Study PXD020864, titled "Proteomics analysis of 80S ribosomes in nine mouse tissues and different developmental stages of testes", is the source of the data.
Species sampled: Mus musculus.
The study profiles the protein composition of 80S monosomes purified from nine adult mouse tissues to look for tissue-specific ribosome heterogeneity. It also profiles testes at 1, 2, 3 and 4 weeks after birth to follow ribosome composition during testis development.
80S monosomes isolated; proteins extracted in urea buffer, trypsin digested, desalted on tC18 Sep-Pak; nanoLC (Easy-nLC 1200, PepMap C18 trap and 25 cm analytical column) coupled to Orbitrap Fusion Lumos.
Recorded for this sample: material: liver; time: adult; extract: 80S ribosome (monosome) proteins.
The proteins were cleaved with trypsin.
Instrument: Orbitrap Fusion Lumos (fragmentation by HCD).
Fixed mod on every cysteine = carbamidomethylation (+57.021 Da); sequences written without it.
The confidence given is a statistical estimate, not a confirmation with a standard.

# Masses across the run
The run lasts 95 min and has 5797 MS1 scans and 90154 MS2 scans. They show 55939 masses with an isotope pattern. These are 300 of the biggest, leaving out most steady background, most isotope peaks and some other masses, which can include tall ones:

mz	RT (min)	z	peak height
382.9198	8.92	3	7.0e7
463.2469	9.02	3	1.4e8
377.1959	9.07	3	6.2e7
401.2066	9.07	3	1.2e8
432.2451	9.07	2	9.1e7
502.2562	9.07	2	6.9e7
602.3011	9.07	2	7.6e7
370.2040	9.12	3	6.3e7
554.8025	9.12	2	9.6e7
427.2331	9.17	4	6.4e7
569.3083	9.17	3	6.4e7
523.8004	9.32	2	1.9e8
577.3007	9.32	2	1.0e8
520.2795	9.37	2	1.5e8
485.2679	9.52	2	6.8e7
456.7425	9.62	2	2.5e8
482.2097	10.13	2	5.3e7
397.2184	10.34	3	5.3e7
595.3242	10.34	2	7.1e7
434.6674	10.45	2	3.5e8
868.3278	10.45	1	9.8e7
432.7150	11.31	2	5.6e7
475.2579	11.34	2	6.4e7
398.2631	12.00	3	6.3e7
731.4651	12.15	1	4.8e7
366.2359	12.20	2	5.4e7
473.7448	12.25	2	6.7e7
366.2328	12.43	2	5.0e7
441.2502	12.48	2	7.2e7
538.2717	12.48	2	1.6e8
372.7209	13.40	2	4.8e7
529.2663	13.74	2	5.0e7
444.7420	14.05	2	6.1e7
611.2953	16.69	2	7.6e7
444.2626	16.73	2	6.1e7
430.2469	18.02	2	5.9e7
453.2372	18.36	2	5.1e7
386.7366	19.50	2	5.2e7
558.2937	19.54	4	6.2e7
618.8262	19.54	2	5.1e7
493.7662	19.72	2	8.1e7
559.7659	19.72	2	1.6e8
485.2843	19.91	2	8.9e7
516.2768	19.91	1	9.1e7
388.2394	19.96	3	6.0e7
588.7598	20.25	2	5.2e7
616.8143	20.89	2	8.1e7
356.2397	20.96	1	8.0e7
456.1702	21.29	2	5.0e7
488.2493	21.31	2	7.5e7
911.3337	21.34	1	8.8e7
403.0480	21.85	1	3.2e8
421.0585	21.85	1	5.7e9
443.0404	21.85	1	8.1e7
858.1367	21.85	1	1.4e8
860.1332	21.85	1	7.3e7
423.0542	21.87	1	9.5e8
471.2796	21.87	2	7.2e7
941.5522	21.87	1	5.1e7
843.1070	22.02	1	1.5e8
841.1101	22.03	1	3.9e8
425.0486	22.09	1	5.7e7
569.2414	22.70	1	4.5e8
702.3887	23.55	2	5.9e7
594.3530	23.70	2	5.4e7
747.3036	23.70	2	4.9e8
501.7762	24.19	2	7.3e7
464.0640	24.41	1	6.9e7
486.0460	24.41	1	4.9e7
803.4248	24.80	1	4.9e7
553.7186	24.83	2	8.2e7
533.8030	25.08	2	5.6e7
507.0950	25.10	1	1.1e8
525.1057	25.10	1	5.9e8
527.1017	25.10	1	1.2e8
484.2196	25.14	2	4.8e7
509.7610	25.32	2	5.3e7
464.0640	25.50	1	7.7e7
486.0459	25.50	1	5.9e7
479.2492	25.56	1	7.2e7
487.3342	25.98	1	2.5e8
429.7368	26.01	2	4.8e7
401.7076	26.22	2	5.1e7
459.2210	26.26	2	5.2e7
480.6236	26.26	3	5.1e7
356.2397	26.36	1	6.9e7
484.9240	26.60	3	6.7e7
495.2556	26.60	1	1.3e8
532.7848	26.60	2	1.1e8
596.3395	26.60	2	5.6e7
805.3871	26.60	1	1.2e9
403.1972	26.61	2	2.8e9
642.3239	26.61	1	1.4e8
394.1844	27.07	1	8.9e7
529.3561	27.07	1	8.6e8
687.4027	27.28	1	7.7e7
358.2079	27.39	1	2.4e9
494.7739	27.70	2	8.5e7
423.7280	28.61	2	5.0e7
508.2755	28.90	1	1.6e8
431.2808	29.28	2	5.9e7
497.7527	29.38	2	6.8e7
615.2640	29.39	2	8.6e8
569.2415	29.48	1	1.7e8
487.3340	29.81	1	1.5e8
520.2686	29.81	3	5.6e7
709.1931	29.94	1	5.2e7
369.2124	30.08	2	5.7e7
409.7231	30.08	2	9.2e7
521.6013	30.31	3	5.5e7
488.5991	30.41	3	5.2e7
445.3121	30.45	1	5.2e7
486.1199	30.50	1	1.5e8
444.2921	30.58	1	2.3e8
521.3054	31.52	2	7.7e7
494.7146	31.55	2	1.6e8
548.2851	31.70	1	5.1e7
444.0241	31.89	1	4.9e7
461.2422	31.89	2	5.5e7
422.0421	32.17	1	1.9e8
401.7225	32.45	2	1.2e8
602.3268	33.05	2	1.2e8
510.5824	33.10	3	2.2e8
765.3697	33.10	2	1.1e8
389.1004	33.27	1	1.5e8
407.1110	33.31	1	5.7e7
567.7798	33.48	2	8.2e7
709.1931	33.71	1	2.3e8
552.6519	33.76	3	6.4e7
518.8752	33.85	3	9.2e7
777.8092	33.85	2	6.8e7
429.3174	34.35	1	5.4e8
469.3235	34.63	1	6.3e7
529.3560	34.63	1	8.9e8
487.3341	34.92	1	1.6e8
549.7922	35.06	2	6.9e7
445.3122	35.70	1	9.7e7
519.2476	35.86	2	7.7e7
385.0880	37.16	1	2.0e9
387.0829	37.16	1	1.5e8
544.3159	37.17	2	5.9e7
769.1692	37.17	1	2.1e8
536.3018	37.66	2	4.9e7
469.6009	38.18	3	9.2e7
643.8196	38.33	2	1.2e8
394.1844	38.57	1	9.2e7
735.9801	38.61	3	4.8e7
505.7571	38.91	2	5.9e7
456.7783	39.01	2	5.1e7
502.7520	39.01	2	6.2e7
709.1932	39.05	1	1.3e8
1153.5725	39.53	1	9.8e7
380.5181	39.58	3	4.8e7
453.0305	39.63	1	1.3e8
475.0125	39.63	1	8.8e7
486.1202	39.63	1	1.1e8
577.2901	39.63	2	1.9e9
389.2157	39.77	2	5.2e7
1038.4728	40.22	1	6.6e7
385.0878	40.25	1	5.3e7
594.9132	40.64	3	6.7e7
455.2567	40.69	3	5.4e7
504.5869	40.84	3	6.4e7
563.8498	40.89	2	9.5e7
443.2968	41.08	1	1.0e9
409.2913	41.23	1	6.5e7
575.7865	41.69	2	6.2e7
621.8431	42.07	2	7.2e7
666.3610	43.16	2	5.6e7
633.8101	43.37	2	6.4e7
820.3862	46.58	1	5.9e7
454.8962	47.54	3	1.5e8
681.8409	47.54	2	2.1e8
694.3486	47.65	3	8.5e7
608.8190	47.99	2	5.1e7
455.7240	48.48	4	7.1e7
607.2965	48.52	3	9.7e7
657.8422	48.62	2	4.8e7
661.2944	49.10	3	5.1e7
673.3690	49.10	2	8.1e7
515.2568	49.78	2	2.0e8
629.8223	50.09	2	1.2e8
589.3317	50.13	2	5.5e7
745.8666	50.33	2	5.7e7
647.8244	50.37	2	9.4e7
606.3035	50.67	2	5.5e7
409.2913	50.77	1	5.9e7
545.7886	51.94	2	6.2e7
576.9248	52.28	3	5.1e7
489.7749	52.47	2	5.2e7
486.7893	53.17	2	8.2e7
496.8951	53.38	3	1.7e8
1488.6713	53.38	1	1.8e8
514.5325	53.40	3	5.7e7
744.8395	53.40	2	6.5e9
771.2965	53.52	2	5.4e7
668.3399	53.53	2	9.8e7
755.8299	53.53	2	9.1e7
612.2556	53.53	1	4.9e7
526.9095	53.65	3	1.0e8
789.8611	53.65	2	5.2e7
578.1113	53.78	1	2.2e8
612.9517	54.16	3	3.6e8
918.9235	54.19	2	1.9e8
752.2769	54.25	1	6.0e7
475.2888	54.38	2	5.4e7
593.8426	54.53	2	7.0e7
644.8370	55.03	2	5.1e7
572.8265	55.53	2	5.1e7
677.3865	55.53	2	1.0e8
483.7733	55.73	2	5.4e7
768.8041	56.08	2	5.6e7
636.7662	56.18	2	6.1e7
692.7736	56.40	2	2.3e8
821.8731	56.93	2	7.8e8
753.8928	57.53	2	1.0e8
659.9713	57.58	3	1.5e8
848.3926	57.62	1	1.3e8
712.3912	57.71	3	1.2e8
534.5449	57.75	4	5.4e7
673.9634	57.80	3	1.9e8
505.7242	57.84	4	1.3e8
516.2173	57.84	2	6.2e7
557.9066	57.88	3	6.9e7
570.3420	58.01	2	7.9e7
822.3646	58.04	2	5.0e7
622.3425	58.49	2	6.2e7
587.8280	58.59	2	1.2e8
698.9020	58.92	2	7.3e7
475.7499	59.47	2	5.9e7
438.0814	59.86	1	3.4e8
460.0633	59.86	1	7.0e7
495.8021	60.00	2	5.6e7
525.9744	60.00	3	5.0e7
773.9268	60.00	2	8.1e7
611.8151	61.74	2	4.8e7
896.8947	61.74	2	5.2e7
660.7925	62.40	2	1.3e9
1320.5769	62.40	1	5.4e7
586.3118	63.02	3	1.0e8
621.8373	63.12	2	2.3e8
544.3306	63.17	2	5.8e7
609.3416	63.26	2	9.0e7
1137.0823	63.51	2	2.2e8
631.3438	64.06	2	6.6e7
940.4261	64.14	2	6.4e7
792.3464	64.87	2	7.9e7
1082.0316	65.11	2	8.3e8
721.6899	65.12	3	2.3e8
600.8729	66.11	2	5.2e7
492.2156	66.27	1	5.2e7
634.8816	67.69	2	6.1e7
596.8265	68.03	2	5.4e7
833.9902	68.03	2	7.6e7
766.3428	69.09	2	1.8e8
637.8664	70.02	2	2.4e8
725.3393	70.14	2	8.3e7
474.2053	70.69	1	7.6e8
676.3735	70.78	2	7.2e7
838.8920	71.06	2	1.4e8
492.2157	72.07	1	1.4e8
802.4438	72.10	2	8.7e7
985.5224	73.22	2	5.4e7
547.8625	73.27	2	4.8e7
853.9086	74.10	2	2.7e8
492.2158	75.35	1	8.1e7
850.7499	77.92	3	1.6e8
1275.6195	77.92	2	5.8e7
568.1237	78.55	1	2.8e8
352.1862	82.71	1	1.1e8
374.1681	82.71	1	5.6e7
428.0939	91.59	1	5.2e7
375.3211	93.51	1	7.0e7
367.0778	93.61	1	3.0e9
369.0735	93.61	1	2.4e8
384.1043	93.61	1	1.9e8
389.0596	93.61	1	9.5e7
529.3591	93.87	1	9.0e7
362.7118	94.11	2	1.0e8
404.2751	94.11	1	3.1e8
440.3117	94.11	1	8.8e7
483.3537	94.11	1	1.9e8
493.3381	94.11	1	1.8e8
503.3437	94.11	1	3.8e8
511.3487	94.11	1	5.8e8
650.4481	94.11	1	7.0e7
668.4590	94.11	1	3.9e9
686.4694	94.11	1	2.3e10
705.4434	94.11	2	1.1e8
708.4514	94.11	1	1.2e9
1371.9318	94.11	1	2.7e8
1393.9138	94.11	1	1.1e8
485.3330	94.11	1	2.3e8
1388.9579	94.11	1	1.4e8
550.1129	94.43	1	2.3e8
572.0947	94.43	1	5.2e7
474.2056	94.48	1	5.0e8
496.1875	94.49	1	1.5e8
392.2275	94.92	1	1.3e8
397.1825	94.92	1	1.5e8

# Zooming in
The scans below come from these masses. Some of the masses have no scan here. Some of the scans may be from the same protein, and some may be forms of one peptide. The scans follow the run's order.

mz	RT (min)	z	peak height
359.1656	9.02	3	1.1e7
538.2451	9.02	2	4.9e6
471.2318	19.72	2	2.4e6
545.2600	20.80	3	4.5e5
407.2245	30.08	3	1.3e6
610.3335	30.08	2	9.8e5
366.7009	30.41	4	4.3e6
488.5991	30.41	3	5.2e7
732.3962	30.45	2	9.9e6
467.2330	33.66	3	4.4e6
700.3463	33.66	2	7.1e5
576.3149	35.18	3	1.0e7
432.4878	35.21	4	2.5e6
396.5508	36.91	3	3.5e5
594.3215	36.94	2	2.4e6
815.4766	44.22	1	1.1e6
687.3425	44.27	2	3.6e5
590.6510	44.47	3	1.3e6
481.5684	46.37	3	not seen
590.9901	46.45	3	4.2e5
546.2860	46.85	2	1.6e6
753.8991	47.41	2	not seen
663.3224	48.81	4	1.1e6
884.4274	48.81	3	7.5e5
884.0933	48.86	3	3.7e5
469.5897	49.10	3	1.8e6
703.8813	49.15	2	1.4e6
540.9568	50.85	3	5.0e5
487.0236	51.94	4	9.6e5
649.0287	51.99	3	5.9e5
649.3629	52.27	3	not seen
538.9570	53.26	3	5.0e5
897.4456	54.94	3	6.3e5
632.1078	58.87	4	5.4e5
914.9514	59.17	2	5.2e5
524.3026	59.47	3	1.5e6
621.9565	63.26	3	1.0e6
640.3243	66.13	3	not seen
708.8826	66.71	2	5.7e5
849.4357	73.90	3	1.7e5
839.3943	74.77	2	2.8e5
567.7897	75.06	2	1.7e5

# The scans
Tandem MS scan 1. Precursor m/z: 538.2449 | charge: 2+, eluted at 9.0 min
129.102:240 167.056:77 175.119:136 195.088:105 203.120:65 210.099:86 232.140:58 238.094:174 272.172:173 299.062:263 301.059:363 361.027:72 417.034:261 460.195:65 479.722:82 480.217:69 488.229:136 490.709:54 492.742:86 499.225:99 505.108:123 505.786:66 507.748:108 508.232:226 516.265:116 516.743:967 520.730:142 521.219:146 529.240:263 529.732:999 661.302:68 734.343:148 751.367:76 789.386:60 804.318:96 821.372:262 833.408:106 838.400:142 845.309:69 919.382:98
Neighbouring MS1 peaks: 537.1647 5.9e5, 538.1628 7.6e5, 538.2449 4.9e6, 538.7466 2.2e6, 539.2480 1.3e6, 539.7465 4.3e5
Peak assignments:
mz,ion
175.119,y1
272.172,y2
751.367,y5
838.400,y6
488.229,y7^2
238.094,b2
804.318,b6
734.343,y5-NH3
821.372,y6-NH3
479.722,y7-NH3^2
210.099,a2
529.240,prec-H2O^2
529.732,prec-NH3^2
Candidates:
1. [+43.0058]-GHSCYRPR (prob. 0.90)
From: Small ribosomal subunit protein eS6 (Rps6, P62754)

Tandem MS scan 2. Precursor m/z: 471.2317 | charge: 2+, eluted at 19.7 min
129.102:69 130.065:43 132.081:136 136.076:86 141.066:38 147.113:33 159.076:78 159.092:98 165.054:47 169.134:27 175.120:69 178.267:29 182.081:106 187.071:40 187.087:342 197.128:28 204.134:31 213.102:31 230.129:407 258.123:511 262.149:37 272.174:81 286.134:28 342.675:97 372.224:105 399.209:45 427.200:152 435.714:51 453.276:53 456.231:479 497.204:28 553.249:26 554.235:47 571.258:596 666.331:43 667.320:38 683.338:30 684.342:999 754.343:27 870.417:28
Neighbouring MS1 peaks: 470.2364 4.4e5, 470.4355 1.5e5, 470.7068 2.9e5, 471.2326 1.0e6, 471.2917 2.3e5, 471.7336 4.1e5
Peak assignments:
mz,ion
175.120,y1
262.149,y2
399.209,y3
456.231,y4
571.258,y5
286.134,y5^2
684.342,y6
342.675,y6^2
870.417,y7
435.714,y7^2
258.123,b2
553.249,y5-H2O
554.235,y5-NH3
666.331,y6-H2O
667.320,y6-NH3
427.200,y7-NH3^2
230.129,a2
159.092,imm W
Candidates:
1. AWLDGHSR (prob. 0.99)
From: 3-hydroxyanthranilate 3,4-dioxygenase (Haao, Q78JT3)

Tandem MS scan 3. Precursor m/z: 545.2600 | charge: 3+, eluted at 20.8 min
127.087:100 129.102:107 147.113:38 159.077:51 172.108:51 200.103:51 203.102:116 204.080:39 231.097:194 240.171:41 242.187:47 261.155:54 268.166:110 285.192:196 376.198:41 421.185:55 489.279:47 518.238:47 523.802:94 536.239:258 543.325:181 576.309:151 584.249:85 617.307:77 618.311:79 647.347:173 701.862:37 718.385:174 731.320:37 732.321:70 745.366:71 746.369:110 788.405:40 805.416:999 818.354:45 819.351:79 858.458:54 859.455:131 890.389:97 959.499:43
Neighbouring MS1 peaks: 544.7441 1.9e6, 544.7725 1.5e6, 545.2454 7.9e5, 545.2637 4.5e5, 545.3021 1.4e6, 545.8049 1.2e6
Peak assignments:
mz,ion
147.113,y1
701.862,y12^2
129.102,y1-H2O
204.080,a2
Candidates:
1. CAFSHEGSVQLDRK (prob. 0.60)
From: Cytochrome P450 4A12A (Cyp4a12a, Q91WL5) (or a close relative), if the peptide is right
Further peaks fit a co-eluting peptide: QAASFYCNK (2+, m/z 544.74): b2 200.103, y2 261.155, y3 421.185, y4 584.249, y5 731.320, y6 818.354

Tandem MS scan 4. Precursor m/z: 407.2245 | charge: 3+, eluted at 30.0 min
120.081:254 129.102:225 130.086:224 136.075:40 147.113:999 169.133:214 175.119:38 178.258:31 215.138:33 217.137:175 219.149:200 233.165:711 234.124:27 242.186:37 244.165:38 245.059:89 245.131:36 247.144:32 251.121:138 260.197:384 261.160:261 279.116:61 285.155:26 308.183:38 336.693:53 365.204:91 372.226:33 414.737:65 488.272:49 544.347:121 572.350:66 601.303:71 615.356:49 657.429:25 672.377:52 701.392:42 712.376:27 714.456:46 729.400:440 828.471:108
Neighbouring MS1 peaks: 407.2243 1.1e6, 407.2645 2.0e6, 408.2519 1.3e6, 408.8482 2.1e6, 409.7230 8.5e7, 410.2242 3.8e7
Peak assignments:
mz,ion
147.113,y1
615.356,y5
308.183,y5^2
672.377,y6
336.693,y6^2
729.400,y7
365.204,y7^2
828.471,y8
414.737,y8^2
488.272,y9^2
245.131,b2
129.102,y1-H2O
130.086,y1-NH3
712.376,y7-NH3
217.137,a2
219.149,int. FV-CO
247.144,int. FV
251.121,int. MF-CO
279.116,int. MF
120.081,imm F
Candidates:
1. IMFVGGPNTRK (prob. 0.99)
From: 3-hydroxyanthranilate 3,4-dioxygenase (Haao, Q78JT3)

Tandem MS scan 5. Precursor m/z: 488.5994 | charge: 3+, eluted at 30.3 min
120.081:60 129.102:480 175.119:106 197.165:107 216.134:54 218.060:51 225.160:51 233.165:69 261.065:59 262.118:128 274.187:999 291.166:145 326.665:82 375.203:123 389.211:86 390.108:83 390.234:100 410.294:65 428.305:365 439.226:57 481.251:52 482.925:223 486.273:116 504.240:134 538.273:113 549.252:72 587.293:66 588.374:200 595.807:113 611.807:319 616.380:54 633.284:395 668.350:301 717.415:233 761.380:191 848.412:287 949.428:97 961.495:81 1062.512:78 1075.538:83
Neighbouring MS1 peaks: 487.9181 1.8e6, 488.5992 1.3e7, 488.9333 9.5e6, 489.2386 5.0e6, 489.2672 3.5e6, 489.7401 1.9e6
Peak assignments:
mz,ion
175.119,y1
274.187,y2
389.211,y3
504.240,y4
633.284,y5
761.380,y6
848.412,y7
961.495,y8
481.251,y8^2
1075.538,y9
538.273,y9^2
611.807,y10^2
668.350,y11^2
616.380,b5
595.807,b10^2
225.160,b2-NH3
486.273,b4-NH3
587.293,b10-NH3^2
482.925,prec-NH3^3
216.134,int. SK
262.118,int. FN
375.203,int. LFN
120.081,imm F
Candidates:
1. KLFNLSKEDDVR (prob. 0.99)
From: Small ribosomal subunit protein eS6 (Rps6, P62754)

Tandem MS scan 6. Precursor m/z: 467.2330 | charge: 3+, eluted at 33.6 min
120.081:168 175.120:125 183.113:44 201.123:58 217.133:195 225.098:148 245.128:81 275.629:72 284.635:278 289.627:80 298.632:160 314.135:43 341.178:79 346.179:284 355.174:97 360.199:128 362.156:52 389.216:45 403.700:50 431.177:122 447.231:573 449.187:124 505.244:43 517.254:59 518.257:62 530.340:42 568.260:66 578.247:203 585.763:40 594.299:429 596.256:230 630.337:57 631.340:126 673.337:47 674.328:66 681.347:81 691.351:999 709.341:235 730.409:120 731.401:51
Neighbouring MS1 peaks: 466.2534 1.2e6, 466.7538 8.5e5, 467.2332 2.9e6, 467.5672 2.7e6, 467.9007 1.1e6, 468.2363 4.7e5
Peak assignments:
mz,ion
175.120,y1
360.199,y4
447.231,y5
594.299,y6
691.351,y7
346.179,y7^2
225.098,b2
362.156,b3
449.187,b4
596.256,b5
298.632,b5^2
709.341,b6
355.174,b6^2
403.700,b7^2
673.337,y7-H2O
674.328,y7-NH3
431.177,b4-H2O
578.247,b5-H2O
289.627,b5-H2O^2
568.260,a5
681.347,a6
217.133,int. PF-CO
245.128,int. PF
120.081,imm F
Candidates:
1. HSHSFLPFSGGAR (prob. 0.99)
From: Cytochrome P450 4A12A (Cyp4a12a, Q91WL5) (or a close relative)

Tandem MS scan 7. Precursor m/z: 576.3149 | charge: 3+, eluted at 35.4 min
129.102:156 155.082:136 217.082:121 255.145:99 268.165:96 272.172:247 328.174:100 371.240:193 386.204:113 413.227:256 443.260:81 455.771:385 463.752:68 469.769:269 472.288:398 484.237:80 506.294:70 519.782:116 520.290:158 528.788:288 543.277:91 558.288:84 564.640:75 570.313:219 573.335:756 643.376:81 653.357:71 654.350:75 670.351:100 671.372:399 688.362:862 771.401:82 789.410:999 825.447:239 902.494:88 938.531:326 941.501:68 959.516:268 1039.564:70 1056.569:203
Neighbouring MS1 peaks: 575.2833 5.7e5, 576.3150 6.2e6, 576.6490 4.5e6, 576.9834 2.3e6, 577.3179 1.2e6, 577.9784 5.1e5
Peak assignments:
mz,ion
272.172,y2
371.240,y3
472.288,y4
573.335,y5
688.362,y6
789.410,y7
902.494,y8
959.516,y9
1056.569,y10
528.788,y10^2
443.260,b4
558.288,b5
671.372,b6
825.447,b8
413.227,b8^2
938.531,b9
469.769,b9^2
520.290,b10^2
255.145,y2-NH3
670.351,y6-H2O
386.204,y7-H2O^2
941.501,y9-H2O
519.782,y10-H2O^2
653.357,b6-H2O
654.350,b6-NH3
643.376,a6
570.313,prec-H2O^3
155.082,int. PG
217.082,int. TD
268.165,int. IPG
484.237,int. PGLTD
Candidates:
1. KGEKDIPGLTDTTVPR (prob. 0.99)
From: Small ribosomal subunit protein eS6 (Rps6, P62754)

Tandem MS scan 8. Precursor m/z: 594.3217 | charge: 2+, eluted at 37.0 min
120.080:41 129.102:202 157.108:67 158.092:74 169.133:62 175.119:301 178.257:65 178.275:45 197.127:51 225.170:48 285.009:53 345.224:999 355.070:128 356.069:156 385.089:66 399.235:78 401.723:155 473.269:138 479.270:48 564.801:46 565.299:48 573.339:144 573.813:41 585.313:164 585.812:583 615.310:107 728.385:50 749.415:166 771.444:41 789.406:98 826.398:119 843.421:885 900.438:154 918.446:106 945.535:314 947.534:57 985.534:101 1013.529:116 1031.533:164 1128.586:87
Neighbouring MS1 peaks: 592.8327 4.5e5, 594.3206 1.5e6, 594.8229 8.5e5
Peak assignments:
mz,ion
175.119,y1
345.224,y3
573.339,y5
789.406,y7
918.446,y8
1031.533,y9
399.235,b3
615.310,b5
728.385,b6
843.421,b7
900.438,b8
1013.529,b9
157.108,y1-H2O
158.092,y1-NH3
826.398,b7-NH3
985.534,a9
585.313,prec-H2O^2
585.812,prec-NH3^2
Candidates:
1. RLESELDGLR (prob. 0.99)
From: 3-hydroxyanthranilate 3,4-dioxygenase (Haao, Q78JT3)

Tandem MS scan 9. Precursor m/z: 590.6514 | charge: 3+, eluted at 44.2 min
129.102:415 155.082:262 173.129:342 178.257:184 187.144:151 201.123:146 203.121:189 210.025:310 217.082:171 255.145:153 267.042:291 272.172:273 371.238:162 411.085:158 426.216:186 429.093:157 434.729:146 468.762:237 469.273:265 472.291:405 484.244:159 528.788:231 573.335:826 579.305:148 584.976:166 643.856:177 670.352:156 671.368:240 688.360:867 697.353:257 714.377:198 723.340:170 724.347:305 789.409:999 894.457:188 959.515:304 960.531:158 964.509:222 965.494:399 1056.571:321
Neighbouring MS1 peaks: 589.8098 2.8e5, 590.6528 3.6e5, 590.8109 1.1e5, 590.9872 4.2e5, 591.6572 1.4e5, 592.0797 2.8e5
Relative to scan 7, the neutral mass is about 43.01 Da heavier. Recurring here: scan 7's y3, y4, y5, y6, y7, y9, y10 and y10^2. Moved by the same mass, divided by the ion's charge: scan 7's b6 to 714.377, b8^2 to 434.729.
Peak assignments:
mz,ion
272.172,y2
371.238,y3
472.291,y4
573.335,y5
688.360,y6
789.409,y7
959.515,y9
1056.571,y10
528.788,y10^2
714.377,b6
434.729,b8^2
255.145,y2-NH3
670.352,y6-H2O
697.353,b6-NH3
426.216,b8-NH3^2
964.509,b9-NH3
584.976,prec-NH3^3
155.082,int. PG
173.129,int. TV-CO
201.123,int. TV
217.082,int. TD
Candidates:
1. KGEK[+43.0058]DIPGLTDTTVPR (prob. 0.65)
2. [+43.0058]-KGEKDIPGLTDTTVPR (prob. 0.15)
3. K[+43.0058]GEKDIPGLTDTTVPR (prob. 0.05)
The site of the modification is ambiguous.
From: Small ribosomal subunit protein eS6 (Rps6, P62754)

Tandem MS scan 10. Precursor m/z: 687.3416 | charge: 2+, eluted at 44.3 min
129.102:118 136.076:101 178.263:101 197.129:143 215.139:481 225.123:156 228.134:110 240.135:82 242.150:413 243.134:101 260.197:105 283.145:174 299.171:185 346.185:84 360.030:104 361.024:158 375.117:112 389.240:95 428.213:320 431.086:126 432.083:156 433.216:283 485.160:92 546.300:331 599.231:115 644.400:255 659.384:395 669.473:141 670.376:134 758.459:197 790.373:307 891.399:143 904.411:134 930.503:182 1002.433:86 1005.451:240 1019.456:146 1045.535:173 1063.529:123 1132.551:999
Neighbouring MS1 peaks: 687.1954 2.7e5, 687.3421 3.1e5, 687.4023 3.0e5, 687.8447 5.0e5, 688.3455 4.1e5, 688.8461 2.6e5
Peak assignments:
mz,ion
389.240,y3
891.399,y7
1019.456,y8
1132.551,y9
242.150,b2
129.102,y1-H2O
1002.433,y8-NH3
225.123,b2-NH3
Candidates:
1. IQLQDEEELEK (prob. 0.90)
From: Cytochrome P450 4A12A (Cyp4a12a, Q91WL5)
Further peaks fit a co-eluting peptide: EISDGDVIISGNR (2+, m/z 687.84): b2 243.134, y3 346.185, y4 433.216, y5 546.300, y6 659.384, y7 758.459, y9 930.503, y10 1045.535

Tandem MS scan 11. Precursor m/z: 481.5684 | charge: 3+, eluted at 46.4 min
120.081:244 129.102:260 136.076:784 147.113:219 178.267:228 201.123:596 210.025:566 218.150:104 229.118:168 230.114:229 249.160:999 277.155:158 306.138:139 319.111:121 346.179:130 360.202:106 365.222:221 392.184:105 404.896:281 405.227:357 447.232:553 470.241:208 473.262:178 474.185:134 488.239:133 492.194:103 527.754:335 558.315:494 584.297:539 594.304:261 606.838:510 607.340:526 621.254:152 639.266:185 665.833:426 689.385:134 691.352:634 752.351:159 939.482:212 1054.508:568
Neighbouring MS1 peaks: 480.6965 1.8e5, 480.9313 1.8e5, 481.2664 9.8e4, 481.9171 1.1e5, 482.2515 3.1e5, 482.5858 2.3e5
Peak assignments:
mz,ion
360.202,y4
447.232,y5
594.304,y6
691.352,y7
346.179,y7^2
492.194,b4
639.266,b5
752.351,b6
474.185,b4-H2O
621.254,b5-H2O
120.081,imm F
Candidates:
1. [+43.0058]-HSHSFLPFSGGAR (prob. 0.40)
From: Cytochrome P450 4A12A (Cyp4a12a, Q91WL5) (or a close relative), if the peptide is right

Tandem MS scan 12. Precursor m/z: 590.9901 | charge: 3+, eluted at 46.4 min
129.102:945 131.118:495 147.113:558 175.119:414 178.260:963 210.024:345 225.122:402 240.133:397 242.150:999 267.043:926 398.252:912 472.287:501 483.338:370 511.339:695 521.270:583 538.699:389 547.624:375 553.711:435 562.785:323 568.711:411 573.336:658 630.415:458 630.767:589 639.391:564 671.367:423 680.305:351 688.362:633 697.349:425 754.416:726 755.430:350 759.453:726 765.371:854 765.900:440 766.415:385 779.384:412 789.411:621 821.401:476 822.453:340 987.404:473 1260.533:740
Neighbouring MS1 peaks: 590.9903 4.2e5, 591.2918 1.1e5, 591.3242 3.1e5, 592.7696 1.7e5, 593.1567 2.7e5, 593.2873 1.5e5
Peak assignments:
mz,ion
147.113,y1
630.415,y5
759.453,y6
398.252,b3
511.339,b4
639.391,b5
754.416,b6
129.102,y1-H2O
483.338,a4
Candidates:
1. RIQLQDEEELEKLK (prob. 0.99)
From: Cytochrome P450 4A12A (Cyp4a12a, Q91WL5)

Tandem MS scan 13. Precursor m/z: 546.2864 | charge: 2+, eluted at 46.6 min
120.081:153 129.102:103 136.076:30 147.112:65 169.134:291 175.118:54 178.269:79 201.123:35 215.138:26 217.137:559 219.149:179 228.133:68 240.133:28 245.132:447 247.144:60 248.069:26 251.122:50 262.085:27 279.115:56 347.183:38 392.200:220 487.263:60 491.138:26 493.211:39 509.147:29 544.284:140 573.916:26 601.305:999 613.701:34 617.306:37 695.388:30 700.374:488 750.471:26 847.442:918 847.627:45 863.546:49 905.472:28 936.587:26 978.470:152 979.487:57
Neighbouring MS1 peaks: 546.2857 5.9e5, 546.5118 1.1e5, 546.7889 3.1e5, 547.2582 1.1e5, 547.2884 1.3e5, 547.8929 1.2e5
Against scan 4, this peptide measures about 128.09 Da lighter. The peaks in common include scan 4's b2. Shifted by that mass: that scan's y5 to 487.263 (y4 here), y6 to 544.284 (y5 here), y7 to 601.305 (y6 here), y8 to 700.374 (y7 here).
Peak assignments:
mz,ion
175.118,y1
487.263,y4
544.284,y5
601.305,y6
700.374,y7
847.442,y8
245.132,b2
392.200,b3
217.137,a2
219.149,int. FV-CO
247.144,int. FV
251.122,int. MF-CO
279.115,int. MF
120.081,imm F
Candidates:
1. IMFVGGPNTR (prob. 0.99)
From: 3-hydroxyanthranilate 3,4-dioxygenase (Haao, Q78JT3)

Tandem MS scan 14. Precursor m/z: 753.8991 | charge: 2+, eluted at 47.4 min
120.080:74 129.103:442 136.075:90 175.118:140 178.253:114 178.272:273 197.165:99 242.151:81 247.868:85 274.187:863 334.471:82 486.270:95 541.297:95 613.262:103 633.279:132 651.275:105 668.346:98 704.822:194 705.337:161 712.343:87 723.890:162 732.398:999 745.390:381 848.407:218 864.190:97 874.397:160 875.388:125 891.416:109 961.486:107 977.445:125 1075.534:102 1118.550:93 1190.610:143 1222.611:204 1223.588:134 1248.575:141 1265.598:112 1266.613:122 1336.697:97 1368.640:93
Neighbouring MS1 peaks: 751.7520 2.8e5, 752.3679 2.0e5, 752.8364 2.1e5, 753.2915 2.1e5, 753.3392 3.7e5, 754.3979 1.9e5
Peak assignments: no assignments
Candidates: no reliable match

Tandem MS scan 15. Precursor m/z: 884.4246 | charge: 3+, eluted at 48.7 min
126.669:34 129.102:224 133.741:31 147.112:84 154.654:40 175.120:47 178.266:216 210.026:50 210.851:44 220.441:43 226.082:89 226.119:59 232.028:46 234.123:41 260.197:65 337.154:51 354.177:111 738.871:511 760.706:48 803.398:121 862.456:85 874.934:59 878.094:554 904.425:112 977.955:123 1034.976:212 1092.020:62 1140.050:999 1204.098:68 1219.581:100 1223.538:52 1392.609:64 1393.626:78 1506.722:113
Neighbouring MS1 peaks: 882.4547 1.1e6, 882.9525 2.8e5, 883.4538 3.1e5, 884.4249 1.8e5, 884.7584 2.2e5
Peak assignments:
mz,ion
175.120,y1
1219.581,y10
738.871,y12^2
904.425,y15^2
977.955,y16^2
1034.976,y17^2
1140.050,y19^2
1204.098,y20^2
226.082,b2-H2O
354.177,b3-H2O
226.119,b4-H2O^2
878.094,prec-H2O^3
Candidates:
1. QDKPINFSEDTRPSPCYQLAQR with an M+1 precursor (prob. 0.90)
From: Large ribosomal subunit protein mL38 (Mrpl38, Q8K2M0)

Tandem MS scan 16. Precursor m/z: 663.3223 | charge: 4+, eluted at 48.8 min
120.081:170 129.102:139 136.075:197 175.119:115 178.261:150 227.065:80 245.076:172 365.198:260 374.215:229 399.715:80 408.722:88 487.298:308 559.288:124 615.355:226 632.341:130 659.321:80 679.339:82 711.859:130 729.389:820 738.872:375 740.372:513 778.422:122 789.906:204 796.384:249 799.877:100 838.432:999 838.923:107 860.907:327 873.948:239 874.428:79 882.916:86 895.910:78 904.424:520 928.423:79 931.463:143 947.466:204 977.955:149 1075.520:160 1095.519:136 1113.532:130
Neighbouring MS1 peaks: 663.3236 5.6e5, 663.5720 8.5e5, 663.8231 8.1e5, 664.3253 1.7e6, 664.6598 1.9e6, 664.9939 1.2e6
Peak assignments:
mz,ion
175.119,y1
374.215,y3
487.298,y4
615.355,y5
778.422,y6
738.872,y12^2
796.384,y13^2
860.907,y14^2
904.424,y15^2
977.955,y16^2
895.910,y15-NH3^2
227.065,b2-NH3
679.339,b6-NH3
799.877,b14-NH3^2
928.423,b16-NH3^2
559.288,int. PINFS
120.081,imm F
136.075,imm Y
Candidates:
1. QDKPINFSEDTRPSPCYQLAQR (prob. 0.90)
From: Large ribosomal subunit protein mL38 (Mrpl38, Q8K2M0)

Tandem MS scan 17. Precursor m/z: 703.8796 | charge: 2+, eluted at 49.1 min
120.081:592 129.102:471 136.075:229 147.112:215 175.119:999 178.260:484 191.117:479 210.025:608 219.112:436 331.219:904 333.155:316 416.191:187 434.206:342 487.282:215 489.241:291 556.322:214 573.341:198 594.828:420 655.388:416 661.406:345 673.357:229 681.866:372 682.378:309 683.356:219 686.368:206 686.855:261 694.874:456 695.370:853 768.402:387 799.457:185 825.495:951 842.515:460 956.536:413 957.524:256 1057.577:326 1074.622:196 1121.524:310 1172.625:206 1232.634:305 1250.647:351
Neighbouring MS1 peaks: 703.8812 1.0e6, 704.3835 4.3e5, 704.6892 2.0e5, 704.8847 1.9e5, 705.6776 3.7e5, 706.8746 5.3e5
Peak assignments:
mz,ion
175.119,y1
331.219,y2
573.341,y4
842.515,y7
487.282,y8^2
1074.622,y9
594.828,y10^2
219.112,b2
333.155,b3
434.206,b4
1232.634,b11
556.322,y4-NH3
655.388,y5-NH3
825.495,y7-NH3
956.536,y8-NH3
1057.577,y9-NH3
416.191,b4-H2O
191.117,a2
694.874,prec-H2O^2
695.370,prec-NH3^2
120.081,imm F
Candidates:
1. FANTMGLVIERR (prob. 0.99)
From: 3-hydroxyanthranilate 3,4-dioxygenase (Haao, Q78JT3)

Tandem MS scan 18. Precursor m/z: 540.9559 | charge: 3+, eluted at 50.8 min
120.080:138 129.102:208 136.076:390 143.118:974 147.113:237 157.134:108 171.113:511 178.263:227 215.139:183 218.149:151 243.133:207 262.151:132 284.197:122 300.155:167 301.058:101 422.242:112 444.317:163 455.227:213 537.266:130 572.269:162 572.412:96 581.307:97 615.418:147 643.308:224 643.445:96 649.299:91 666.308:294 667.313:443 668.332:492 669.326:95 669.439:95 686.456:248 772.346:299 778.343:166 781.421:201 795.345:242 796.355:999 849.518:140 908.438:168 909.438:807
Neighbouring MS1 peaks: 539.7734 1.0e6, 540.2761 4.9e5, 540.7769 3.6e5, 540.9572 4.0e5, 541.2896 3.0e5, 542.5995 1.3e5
Peak assignments:
mz,ion
147.113,y1
218.149,y2
444.317,y4
615.418,y5
686.456,y6
849.518,y7
572.269,b5
643.308,b6
772.346,b7
129.102,y1-H2O
136.076,imm Y
Candidates:
1. NKEEAAEYAK[+43.0058]LLAK (prob. 0.90)
From: Small ribosomal subunit protein eS6 (Rps6, P62754)

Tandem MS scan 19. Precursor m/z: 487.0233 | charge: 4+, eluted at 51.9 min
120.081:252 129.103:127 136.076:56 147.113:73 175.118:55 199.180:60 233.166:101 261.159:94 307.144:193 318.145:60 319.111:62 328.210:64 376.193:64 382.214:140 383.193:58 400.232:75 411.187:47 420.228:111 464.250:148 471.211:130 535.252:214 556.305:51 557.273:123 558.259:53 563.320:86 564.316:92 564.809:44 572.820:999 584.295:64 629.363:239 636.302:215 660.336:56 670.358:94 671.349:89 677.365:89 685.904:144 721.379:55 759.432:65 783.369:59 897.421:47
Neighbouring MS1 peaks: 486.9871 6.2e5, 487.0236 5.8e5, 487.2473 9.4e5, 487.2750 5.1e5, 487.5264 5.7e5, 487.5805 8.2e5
Peak assignments:
mz,ion
175.118,y1
400.232,y3
721.379,y6
572.820,y10^2
382.214,y10^3
629.363,y11^2
685.904,y12^2
759.432,y13^2
563.320,b10^2
564.316,y10-NH3^2
411.187,b4-NH3
557.273,b5-H2O
558.259,b5-NH3
670.358,b6-H2O
671.349,b6-NH3
233.166,int. IF-CO
261.159,int. IF
120.081,imm F
Candidates:
1. QGEIFLLPARVPHSPQR (prob. 0.99)
From: 3-hydroxyanthranilate 3,4-dioxygenase (Haao, Q78JT3)
Further peaks fit a co-eluting peptide: KTSFVNFTDICK (3+, m/z 487.25): y1 147.113, y2 307.144, y3 420.228, b4 464.250, y4 535.252, y5 636.302, b6 677.365, y6 783.369

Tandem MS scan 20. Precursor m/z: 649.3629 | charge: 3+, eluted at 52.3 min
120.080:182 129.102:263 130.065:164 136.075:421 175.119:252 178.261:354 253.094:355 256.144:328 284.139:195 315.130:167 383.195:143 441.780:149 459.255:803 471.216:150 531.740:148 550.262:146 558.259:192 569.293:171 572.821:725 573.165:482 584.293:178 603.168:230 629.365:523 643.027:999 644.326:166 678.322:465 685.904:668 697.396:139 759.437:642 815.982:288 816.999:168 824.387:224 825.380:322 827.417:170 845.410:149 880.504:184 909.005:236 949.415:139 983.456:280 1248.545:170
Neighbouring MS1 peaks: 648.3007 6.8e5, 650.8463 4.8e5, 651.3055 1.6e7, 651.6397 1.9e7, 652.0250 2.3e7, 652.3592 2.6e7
Peak assignments:
mz,ion
175.119,y1
572.821,y10^2
629.365,y11^2
685.904,y12^2
759.437,y13^2
815.982,y14^2
880.504,y15^2
909.005,y16^2
315.130,b3
558.259,b5-NH3
643.027,prec-H2O^3
120.080,imm F
Candidates:
1. QGEIFLLPARVPHSPQR with an M+1 precursor (prob. 0.99)
From: 3-hydroxyanthranilate 3,4-dioxygenase (Haao, Q78JT3)

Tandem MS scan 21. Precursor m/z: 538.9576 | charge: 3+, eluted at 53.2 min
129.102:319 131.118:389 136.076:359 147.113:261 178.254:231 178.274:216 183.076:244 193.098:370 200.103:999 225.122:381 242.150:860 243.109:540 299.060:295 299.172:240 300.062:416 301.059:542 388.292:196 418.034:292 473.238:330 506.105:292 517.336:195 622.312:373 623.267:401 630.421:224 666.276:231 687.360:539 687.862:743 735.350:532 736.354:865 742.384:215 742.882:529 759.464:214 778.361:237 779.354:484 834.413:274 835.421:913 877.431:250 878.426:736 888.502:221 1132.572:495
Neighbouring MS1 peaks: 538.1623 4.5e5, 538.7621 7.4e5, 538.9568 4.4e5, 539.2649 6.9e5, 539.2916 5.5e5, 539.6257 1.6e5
Compared with scan 12, the neutral mass is about 156.10 Da lighter. Recurring here: that scan's y1, y5 and y6. Shifted by that mass: scan 12's b3 to 242.150 (b2 here).
Peak assignments:
mz,ion
147.113,y1
388.292,y3
517.336,y4
630.421,y5
759.464,y6
888.502,y7
1132.572,y9
687.360,y11^2
242.150,b2
129.102,y1-H2O
622.312,y10-NH3^2
742.384,y12-H2O^2
742.882,y12-NH3^2
225.122,b2-NH3
687.862,y11^2+i
Candidates:
1. IQLQDEEELEKLK (prob. 0.99)
From: Cytochrome P450 4A12A (Cyp4a12a, Q91WL5)

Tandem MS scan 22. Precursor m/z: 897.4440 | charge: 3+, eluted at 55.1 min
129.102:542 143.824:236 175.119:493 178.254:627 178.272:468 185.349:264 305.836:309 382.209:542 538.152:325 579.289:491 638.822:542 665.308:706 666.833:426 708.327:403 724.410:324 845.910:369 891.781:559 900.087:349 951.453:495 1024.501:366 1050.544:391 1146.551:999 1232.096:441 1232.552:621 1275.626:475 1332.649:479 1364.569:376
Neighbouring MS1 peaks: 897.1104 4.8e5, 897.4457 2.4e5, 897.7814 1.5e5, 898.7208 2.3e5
Peak assignments:
mz,ion
175.119,y1
579.289,y4
708.327,y5
951.453,y7
1275.626,y10
1332.649,y11
666.833,y11^2
382.209,b4-NH3
Candidates:
1. KVGNPFELDTQQGPQVDKEQFER with an M+1 precursor (prob. 0.40)
2. KVGNPFELDTQQ[+0.9840]GPQVDKEQFER (prob. 0.30)
3. KVGNPFELDTQ[+0.9840]QGPQVDKEQFER (prob. 0.15)
From: Aldehyde dehydrogenase X, mitochondrial (Aldh1b1, Q9CZS1)

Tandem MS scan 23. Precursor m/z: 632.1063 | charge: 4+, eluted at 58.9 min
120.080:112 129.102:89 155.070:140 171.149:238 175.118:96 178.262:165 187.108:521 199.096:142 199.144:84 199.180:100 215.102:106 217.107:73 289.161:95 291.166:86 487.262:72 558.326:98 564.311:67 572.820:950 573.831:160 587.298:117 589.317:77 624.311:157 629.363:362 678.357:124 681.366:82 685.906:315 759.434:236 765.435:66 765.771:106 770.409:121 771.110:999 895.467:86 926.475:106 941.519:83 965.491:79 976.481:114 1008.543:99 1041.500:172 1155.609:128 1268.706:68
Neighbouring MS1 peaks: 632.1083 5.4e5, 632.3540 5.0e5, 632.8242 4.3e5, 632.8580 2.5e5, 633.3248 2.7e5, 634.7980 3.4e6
Relative to scan 19, this peptide measures about 580.33 Da heavier. Shared peaks include scan 19's y1, y10^2, y11^2, y12^2 and y13^2.
Peak assignments:
mz,ion
175.118,y1
487.262,y4
624.311,y5
572.820,y10^2
629.363,y11^2
685.906,y12^2
759.434,y13^2
771.110,y20^3
215.102,b2
895.467,b8
1008.543,b9
1155.609,b10
1268.706,b11
564.311,b5-NH3
187.108,a2
681.366,int. PIRQGE
120.080,imm F
Candidates:
1. DVPIRQGEIFLLPARVPHSPQR (prob. 0.90)
From: 3-hydroxyanthranilate 3,4-dioxygenase (Haao, Q78JT3)

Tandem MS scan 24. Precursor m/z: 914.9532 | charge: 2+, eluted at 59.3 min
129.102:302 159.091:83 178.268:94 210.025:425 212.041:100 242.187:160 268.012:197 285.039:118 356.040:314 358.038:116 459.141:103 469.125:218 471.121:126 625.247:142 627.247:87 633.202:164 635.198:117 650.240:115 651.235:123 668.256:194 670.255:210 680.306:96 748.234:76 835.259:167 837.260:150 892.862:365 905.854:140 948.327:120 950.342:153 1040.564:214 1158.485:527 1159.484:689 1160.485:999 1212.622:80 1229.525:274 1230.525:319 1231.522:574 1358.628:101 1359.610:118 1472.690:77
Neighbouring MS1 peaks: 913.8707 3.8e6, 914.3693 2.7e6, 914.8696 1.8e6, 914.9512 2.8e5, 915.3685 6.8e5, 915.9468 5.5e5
Peak assignments:
mz,ion
1040.564,y10
129.102,y1-H2O
242.187,y2-H2O
159.091,imm W
Candidates:
1. TEWEAATPAVAETPDIK (prob. 0.60)
From: Small ribosomal subunit protein uS7 (Rps5, P97461), if the peptide is right

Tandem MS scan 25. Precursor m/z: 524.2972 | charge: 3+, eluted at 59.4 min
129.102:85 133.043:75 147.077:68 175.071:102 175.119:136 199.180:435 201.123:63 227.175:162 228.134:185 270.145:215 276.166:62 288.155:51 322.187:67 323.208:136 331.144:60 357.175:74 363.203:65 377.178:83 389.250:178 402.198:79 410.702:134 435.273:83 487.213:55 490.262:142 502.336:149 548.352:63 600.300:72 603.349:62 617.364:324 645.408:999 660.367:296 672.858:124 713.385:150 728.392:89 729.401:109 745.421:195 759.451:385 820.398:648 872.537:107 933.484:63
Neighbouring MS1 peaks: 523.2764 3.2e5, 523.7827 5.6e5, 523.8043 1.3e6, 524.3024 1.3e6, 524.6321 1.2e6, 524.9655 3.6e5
Peak assignments:
mz,ion
175.119,y1
276.166,y2
389.250,y3
502.336,y4
617.364,y5
745.421,y6
672.858,y11^2
729.401,y12^2
227.175,b2
713.385,b6
728.392,y6-NH3
600.300,y10-NH3^2
199.180,a2
357.175,int. QDL
487.213,int. KDQD
Candidates:
1. ILKDQDLQDILTR (prob. 0.99)
From: Cytochrome P450 4A12A (Cyp4a12a, Q91WL5) (or a close relative)
Further peaks fit a co-eluting peptide: LLCGLLSDR (2+, m/z 523.79): y3 377.178, y4 490.262, y5 603.349, y6 660.367, y7 820.398, y8 933.484

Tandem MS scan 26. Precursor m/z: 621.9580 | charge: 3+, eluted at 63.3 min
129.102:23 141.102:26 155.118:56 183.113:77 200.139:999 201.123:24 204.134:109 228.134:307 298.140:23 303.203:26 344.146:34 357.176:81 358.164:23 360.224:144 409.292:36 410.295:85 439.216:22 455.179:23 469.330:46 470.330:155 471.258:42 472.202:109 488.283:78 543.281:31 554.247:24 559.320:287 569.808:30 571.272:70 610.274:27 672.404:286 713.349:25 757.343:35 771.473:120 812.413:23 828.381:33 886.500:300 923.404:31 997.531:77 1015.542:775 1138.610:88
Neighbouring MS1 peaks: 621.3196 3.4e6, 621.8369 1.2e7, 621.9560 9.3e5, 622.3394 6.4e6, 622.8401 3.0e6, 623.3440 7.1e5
Peak assignments:
mz,ion
610.274,y4
757.343,y5
828.381,y6
923.404,b9
Candidates:
1. HQEAMTPAGLAFFQCR (prob. 0.90)
From: Large ribosomal subunit protein mL38 (Mrpl38, Q8K2M0)
Further peaks fit a co-eluting peptide: NIEDVIAQGVGK (2+, m/z 621.84): y2 204.134, b2 228.134, y3 303.203, b3 357.176, y4 360.224, b4 472.202, y5 488.283, y6 559.320, b5 571.272, y7 672.404, y8 771.473, y9 886.500, y10 1015.542

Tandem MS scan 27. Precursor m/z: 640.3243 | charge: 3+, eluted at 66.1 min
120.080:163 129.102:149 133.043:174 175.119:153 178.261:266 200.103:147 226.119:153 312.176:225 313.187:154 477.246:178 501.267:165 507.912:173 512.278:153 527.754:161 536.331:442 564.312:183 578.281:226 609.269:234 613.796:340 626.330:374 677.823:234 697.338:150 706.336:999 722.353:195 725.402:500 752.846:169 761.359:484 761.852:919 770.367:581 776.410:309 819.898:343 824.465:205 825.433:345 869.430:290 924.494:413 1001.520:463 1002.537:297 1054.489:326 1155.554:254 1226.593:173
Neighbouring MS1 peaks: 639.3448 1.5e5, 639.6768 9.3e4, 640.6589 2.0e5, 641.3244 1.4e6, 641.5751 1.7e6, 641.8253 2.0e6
Peak assignments:
mz,ion
477.246,y4
776.410,y6
1001.520,y8
501.267,y8^2
129.102,y1-H2O
120.080,imm F
133.043,imm C(cam)
Candidates:
1. IKNFPSACPQWLWGSK (prob. 0.60)
From: Cytochrome P450 4A12A (Cyp4a12a, Q91WL5) (or a close relative), if the peptide is right

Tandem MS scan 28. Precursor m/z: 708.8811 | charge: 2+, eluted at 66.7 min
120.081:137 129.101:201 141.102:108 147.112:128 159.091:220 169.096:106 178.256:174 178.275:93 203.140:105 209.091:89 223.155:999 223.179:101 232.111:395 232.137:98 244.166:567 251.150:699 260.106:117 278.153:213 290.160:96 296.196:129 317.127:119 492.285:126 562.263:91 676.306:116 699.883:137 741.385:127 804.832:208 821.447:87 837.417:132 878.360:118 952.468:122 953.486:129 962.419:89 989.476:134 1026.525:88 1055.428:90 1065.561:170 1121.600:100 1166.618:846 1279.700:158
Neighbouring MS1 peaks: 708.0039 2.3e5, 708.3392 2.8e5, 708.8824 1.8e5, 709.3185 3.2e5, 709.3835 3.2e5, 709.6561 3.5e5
Peak assignments:
mz,ion
147.112,y1
278.153,y2
492.285,y4
821.447,y7
952.468,y8
1065.561,y9
1166.618,y10
1279.700,y11
251.150,b2
1026.525,b9
129.101,y1-H2O
1121.600,b10-H2O
223.155,a2
699.883,prec-H2O^2
Candidates:
1. HITLMTLDTIMK (prob. 0.99)
From: Cytochrome P450 4A12A (Cyp4a12a, Q91WL5) (or a close relative)

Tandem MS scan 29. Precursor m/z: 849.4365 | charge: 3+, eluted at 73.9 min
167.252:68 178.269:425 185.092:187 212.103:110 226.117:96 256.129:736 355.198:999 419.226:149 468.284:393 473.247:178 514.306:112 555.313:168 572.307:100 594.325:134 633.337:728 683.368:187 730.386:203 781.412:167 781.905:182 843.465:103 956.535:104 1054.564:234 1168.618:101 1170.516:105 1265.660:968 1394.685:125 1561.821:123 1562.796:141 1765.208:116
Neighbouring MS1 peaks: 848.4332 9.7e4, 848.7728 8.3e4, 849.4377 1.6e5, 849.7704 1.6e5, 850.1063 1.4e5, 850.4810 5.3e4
Peak assignments:
mz,ion
473.247,y5
572.307,y6
730.386,y8
843.465,y9
1054.564,y12
1168.618,y14
1265.660,y15
633.337,y15^2
1561.821,y19
781.412,y19^2
185.092,b2
256.129,b3
355.198,b4
468.284,b5
555.313,b6
683.368,b8
594.325,b7-H2O
212.103,int. PGG
226.117,int. PAG
Candidates:
1. [+42.0106]-AAAVLSGASAGSPAGAPGGPGGLSAVGSGPR (prob. 0.90)
From: Proline-, glutamic acid- and leucine-rich protein 1 (Pelp1, Q9DBD5)

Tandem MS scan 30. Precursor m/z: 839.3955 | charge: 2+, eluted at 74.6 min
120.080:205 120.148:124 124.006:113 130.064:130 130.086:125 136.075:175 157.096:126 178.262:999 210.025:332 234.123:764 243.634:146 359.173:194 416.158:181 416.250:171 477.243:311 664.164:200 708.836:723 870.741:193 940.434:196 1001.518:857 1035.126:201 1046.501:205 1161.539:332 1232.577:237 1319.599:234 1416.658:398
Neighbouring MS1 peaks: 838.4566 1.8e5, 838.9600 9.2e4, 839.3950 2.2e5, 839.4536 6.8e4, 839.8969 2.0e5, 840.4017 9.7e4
Peak assignments:
mz,ion
477.243,y4
1001.518,y8
1161.539,y9
1232.577,y10
1319.599,y11
1416.658,y12
708.836,y12^2
359.173,b3
130.086,y1-NH3
234.123,a2
416.158,int. PSAC
120.080,imm F
Candidates:
1. NFPSACPQWLWGSK (prob. 0.90)
From: Cytochrome P450 4A12A (Cyp4a12a, Q91WL5) (or a close relative)

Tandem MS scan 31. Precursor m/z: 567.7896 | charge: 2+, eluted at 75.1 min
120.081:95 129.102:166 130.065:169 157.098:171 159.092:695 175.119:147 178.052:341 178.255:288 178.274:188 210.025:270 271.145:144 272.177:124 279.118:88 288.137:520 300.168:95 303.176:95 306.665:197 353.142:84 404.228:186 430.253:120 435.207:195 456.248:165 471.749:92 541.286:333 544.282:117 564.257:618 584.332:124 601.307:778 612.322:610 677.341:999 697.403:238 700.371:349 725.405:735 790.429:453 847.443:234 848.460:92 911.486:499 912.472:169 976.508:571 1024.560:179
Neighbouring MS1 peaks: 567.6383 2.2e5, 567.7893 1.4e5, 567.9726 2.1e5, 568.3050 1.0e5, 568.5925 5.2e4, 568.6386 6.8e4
Against scan 13, the neutral mass is about 43.01 Da heavier. The peaks in common include that scan's y1, y5, y6, y7 and y8. Shifted by that mass: scan 13's b2 to 288.137, b3 to 435.207.
Peak assignments:
mz,ion
175.119,y1
544.282,y5
601.307,y6
700.371,y7
847.443,y8
157.098,b1
288.137,b2
435.207,b3
129.102,a1
120.081,imm F
Candidates:
1. [+43.0058]-IMFVGGPNTR (prob. 0.85)
From: 3-hydroxyanthranilate 3,4-dioxygenase (Haao, Q78JT3)

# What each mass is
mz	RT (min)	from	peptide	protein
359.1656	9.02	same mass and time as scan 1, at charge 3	[+43.0058]-GHSCYRPR	Rps6
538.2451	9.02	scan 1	[+43.0058]-GHSCYRPR	Rps6
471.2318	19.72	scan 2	AWLDGHSR	Haao
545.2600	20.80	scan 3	CAFSHEGSVQLDRK (uncertain)	Cyp4a12a (or a close relative), if the peptide is right
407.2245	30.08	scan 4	IMFVGGPNTRK	Haao
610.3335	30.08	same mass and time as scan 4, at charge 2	IMFVGGPNTRK	Haao
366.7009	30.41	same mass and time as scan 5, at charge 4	KLFNLSKEDDVR	Rps6
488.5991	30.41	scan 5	KLFNLSKEDDVR	Rps6
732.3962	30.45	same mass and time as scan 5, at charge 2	KLFNLSKEDDVR	Rps6
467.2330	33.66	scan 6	HSHSFLPFSGGAR	Cyp4a12a (or a close relative)
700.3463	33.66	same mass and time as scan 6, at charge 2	HSHSFLPFSGGAR	Cyp4a12a (or a close relative)
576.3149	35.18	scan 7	KGEKDIPGLTDTTVPR	Rps6
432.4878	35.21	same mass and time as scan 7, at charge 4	KGEKDIPGLTDTTVPR	Rps6
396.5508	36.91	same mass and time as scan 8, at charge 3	RLESELDGLR	Haao
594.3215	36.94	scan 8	RLESELDGLR	Haao
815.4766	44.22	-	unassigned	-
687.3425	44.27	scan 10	IQLQDEEELEK	Cyp4a12a
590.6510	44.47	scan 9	KGEK[+43.0058]DIPGLTDTTVPR (site uncertain)	Rps6
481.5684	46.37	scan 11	[+43.0058]-HSHSFLPFSGGAR (only a guess)	Cyp4a12a (or a close relative), if the peptide is right
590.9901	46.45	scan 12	RIQLQDEEELEKLK	Cyp4a12a
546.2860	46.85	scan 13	IMFVGGPNTR	Haao
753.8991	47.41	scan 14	unassigned	-
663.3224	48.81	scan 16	QDKPINFSEDTRPSPCYQLAQR	Mrpl38
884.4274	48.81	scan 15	QDKPINFSEDTRPSPCYQLAQR with an M+1 precursor	Mrpl38
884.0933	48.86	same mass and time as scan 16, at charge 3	QDKPINFSEDTRPSPCYQLAQR	Mrpl38
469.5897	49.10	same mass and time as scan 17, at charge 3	FANTMGLVIERR	Haao
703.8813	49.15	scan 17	FANTMGLVIERR	Haao
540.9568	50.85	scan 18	NKEEAAEYAK[+43.0058]LLAK	Rps6
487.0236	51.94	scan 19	QGEIFLLPARVPHSPQR	Haao
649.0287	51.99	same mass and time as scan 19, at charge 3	QGEIFLLPARVPHSPQR	Haao
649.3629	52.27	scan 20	QGEIFLLPARVPHSPQR with an M+1 precursor	Haao
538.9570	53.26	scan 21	IQLQDEEELEKLK	Cyp4a12a
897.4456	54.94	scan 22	KVGNPFELDTQQGPQVDKEQFER with an M+1 precursor (modification uncertain)	Aldh1b1
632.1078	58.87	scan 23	DVPIRQGEIFLLPARVPHSPQR	Haao
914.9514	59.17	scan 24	TEWEAATPAVAETPDIK (uncertain)	Rps5, if the peptide is right
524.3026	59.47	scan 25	ILKDQDLQDILTR	Cyp4a12a (or a close relative)
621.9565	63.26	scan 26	HQEAMTPAGLAFFQCR	Mrpl38
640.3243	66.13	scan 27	IKNFPSACPQWLWGSK (uncertain)	Cyp4a12a (or a close relative), if the peptide is right
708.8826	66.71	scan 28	HITLMTLDTIMK	Cyp4a12a (or a close relative)
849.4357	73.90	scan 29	[+42.0106]-AAAVLSGASAGSPAGAPGGPGGLSAVGSGPR	Pelp1
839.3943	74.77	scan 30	NFPSACPQWLWGSK	Cyp4a12a (or a close relative)
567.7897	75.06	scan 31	[+43.0058]-IMFVGGPNTR	Haao

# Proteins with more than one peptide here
- Scans 1, 5, 7, 9 and 18: 4 peptides of Small ribosomal subunit protein eS6 (Rps6, P62754). These scans cover residues 80-87, 116-131, 143-154 and 202-215 of its 249 residues.
- Scans 2, 4, 8, 13, 17, 19, 20, 23 and 31: 7 peptides of 3-hydroxyanthranilate 3,4-dioxygenase (Haao, Q78JT3). These scans cover residues 34-44, 74-117 and 185-192 of its 286 residues.
- Scans 6, 10, 12, 21, 25, 28 and 30: 7 peptides of Cytochrome P450 4A12A (Cyp4a12a, Q91WL5). These scans cover residues 64-76, 79-92, 186-197, 269-282 and 441-453 of its 508 residues. 4 of the peptides could also come from a close relative. Scans 3, 11 and 27 may belong here too.
- Scans 15, 16 and 26: 2 peptides of Large ribosomal subunit protein mL38 (Mrpl38, Q8K2M0). These scans cover residues 275-296 and 307-322 of its 380 residues.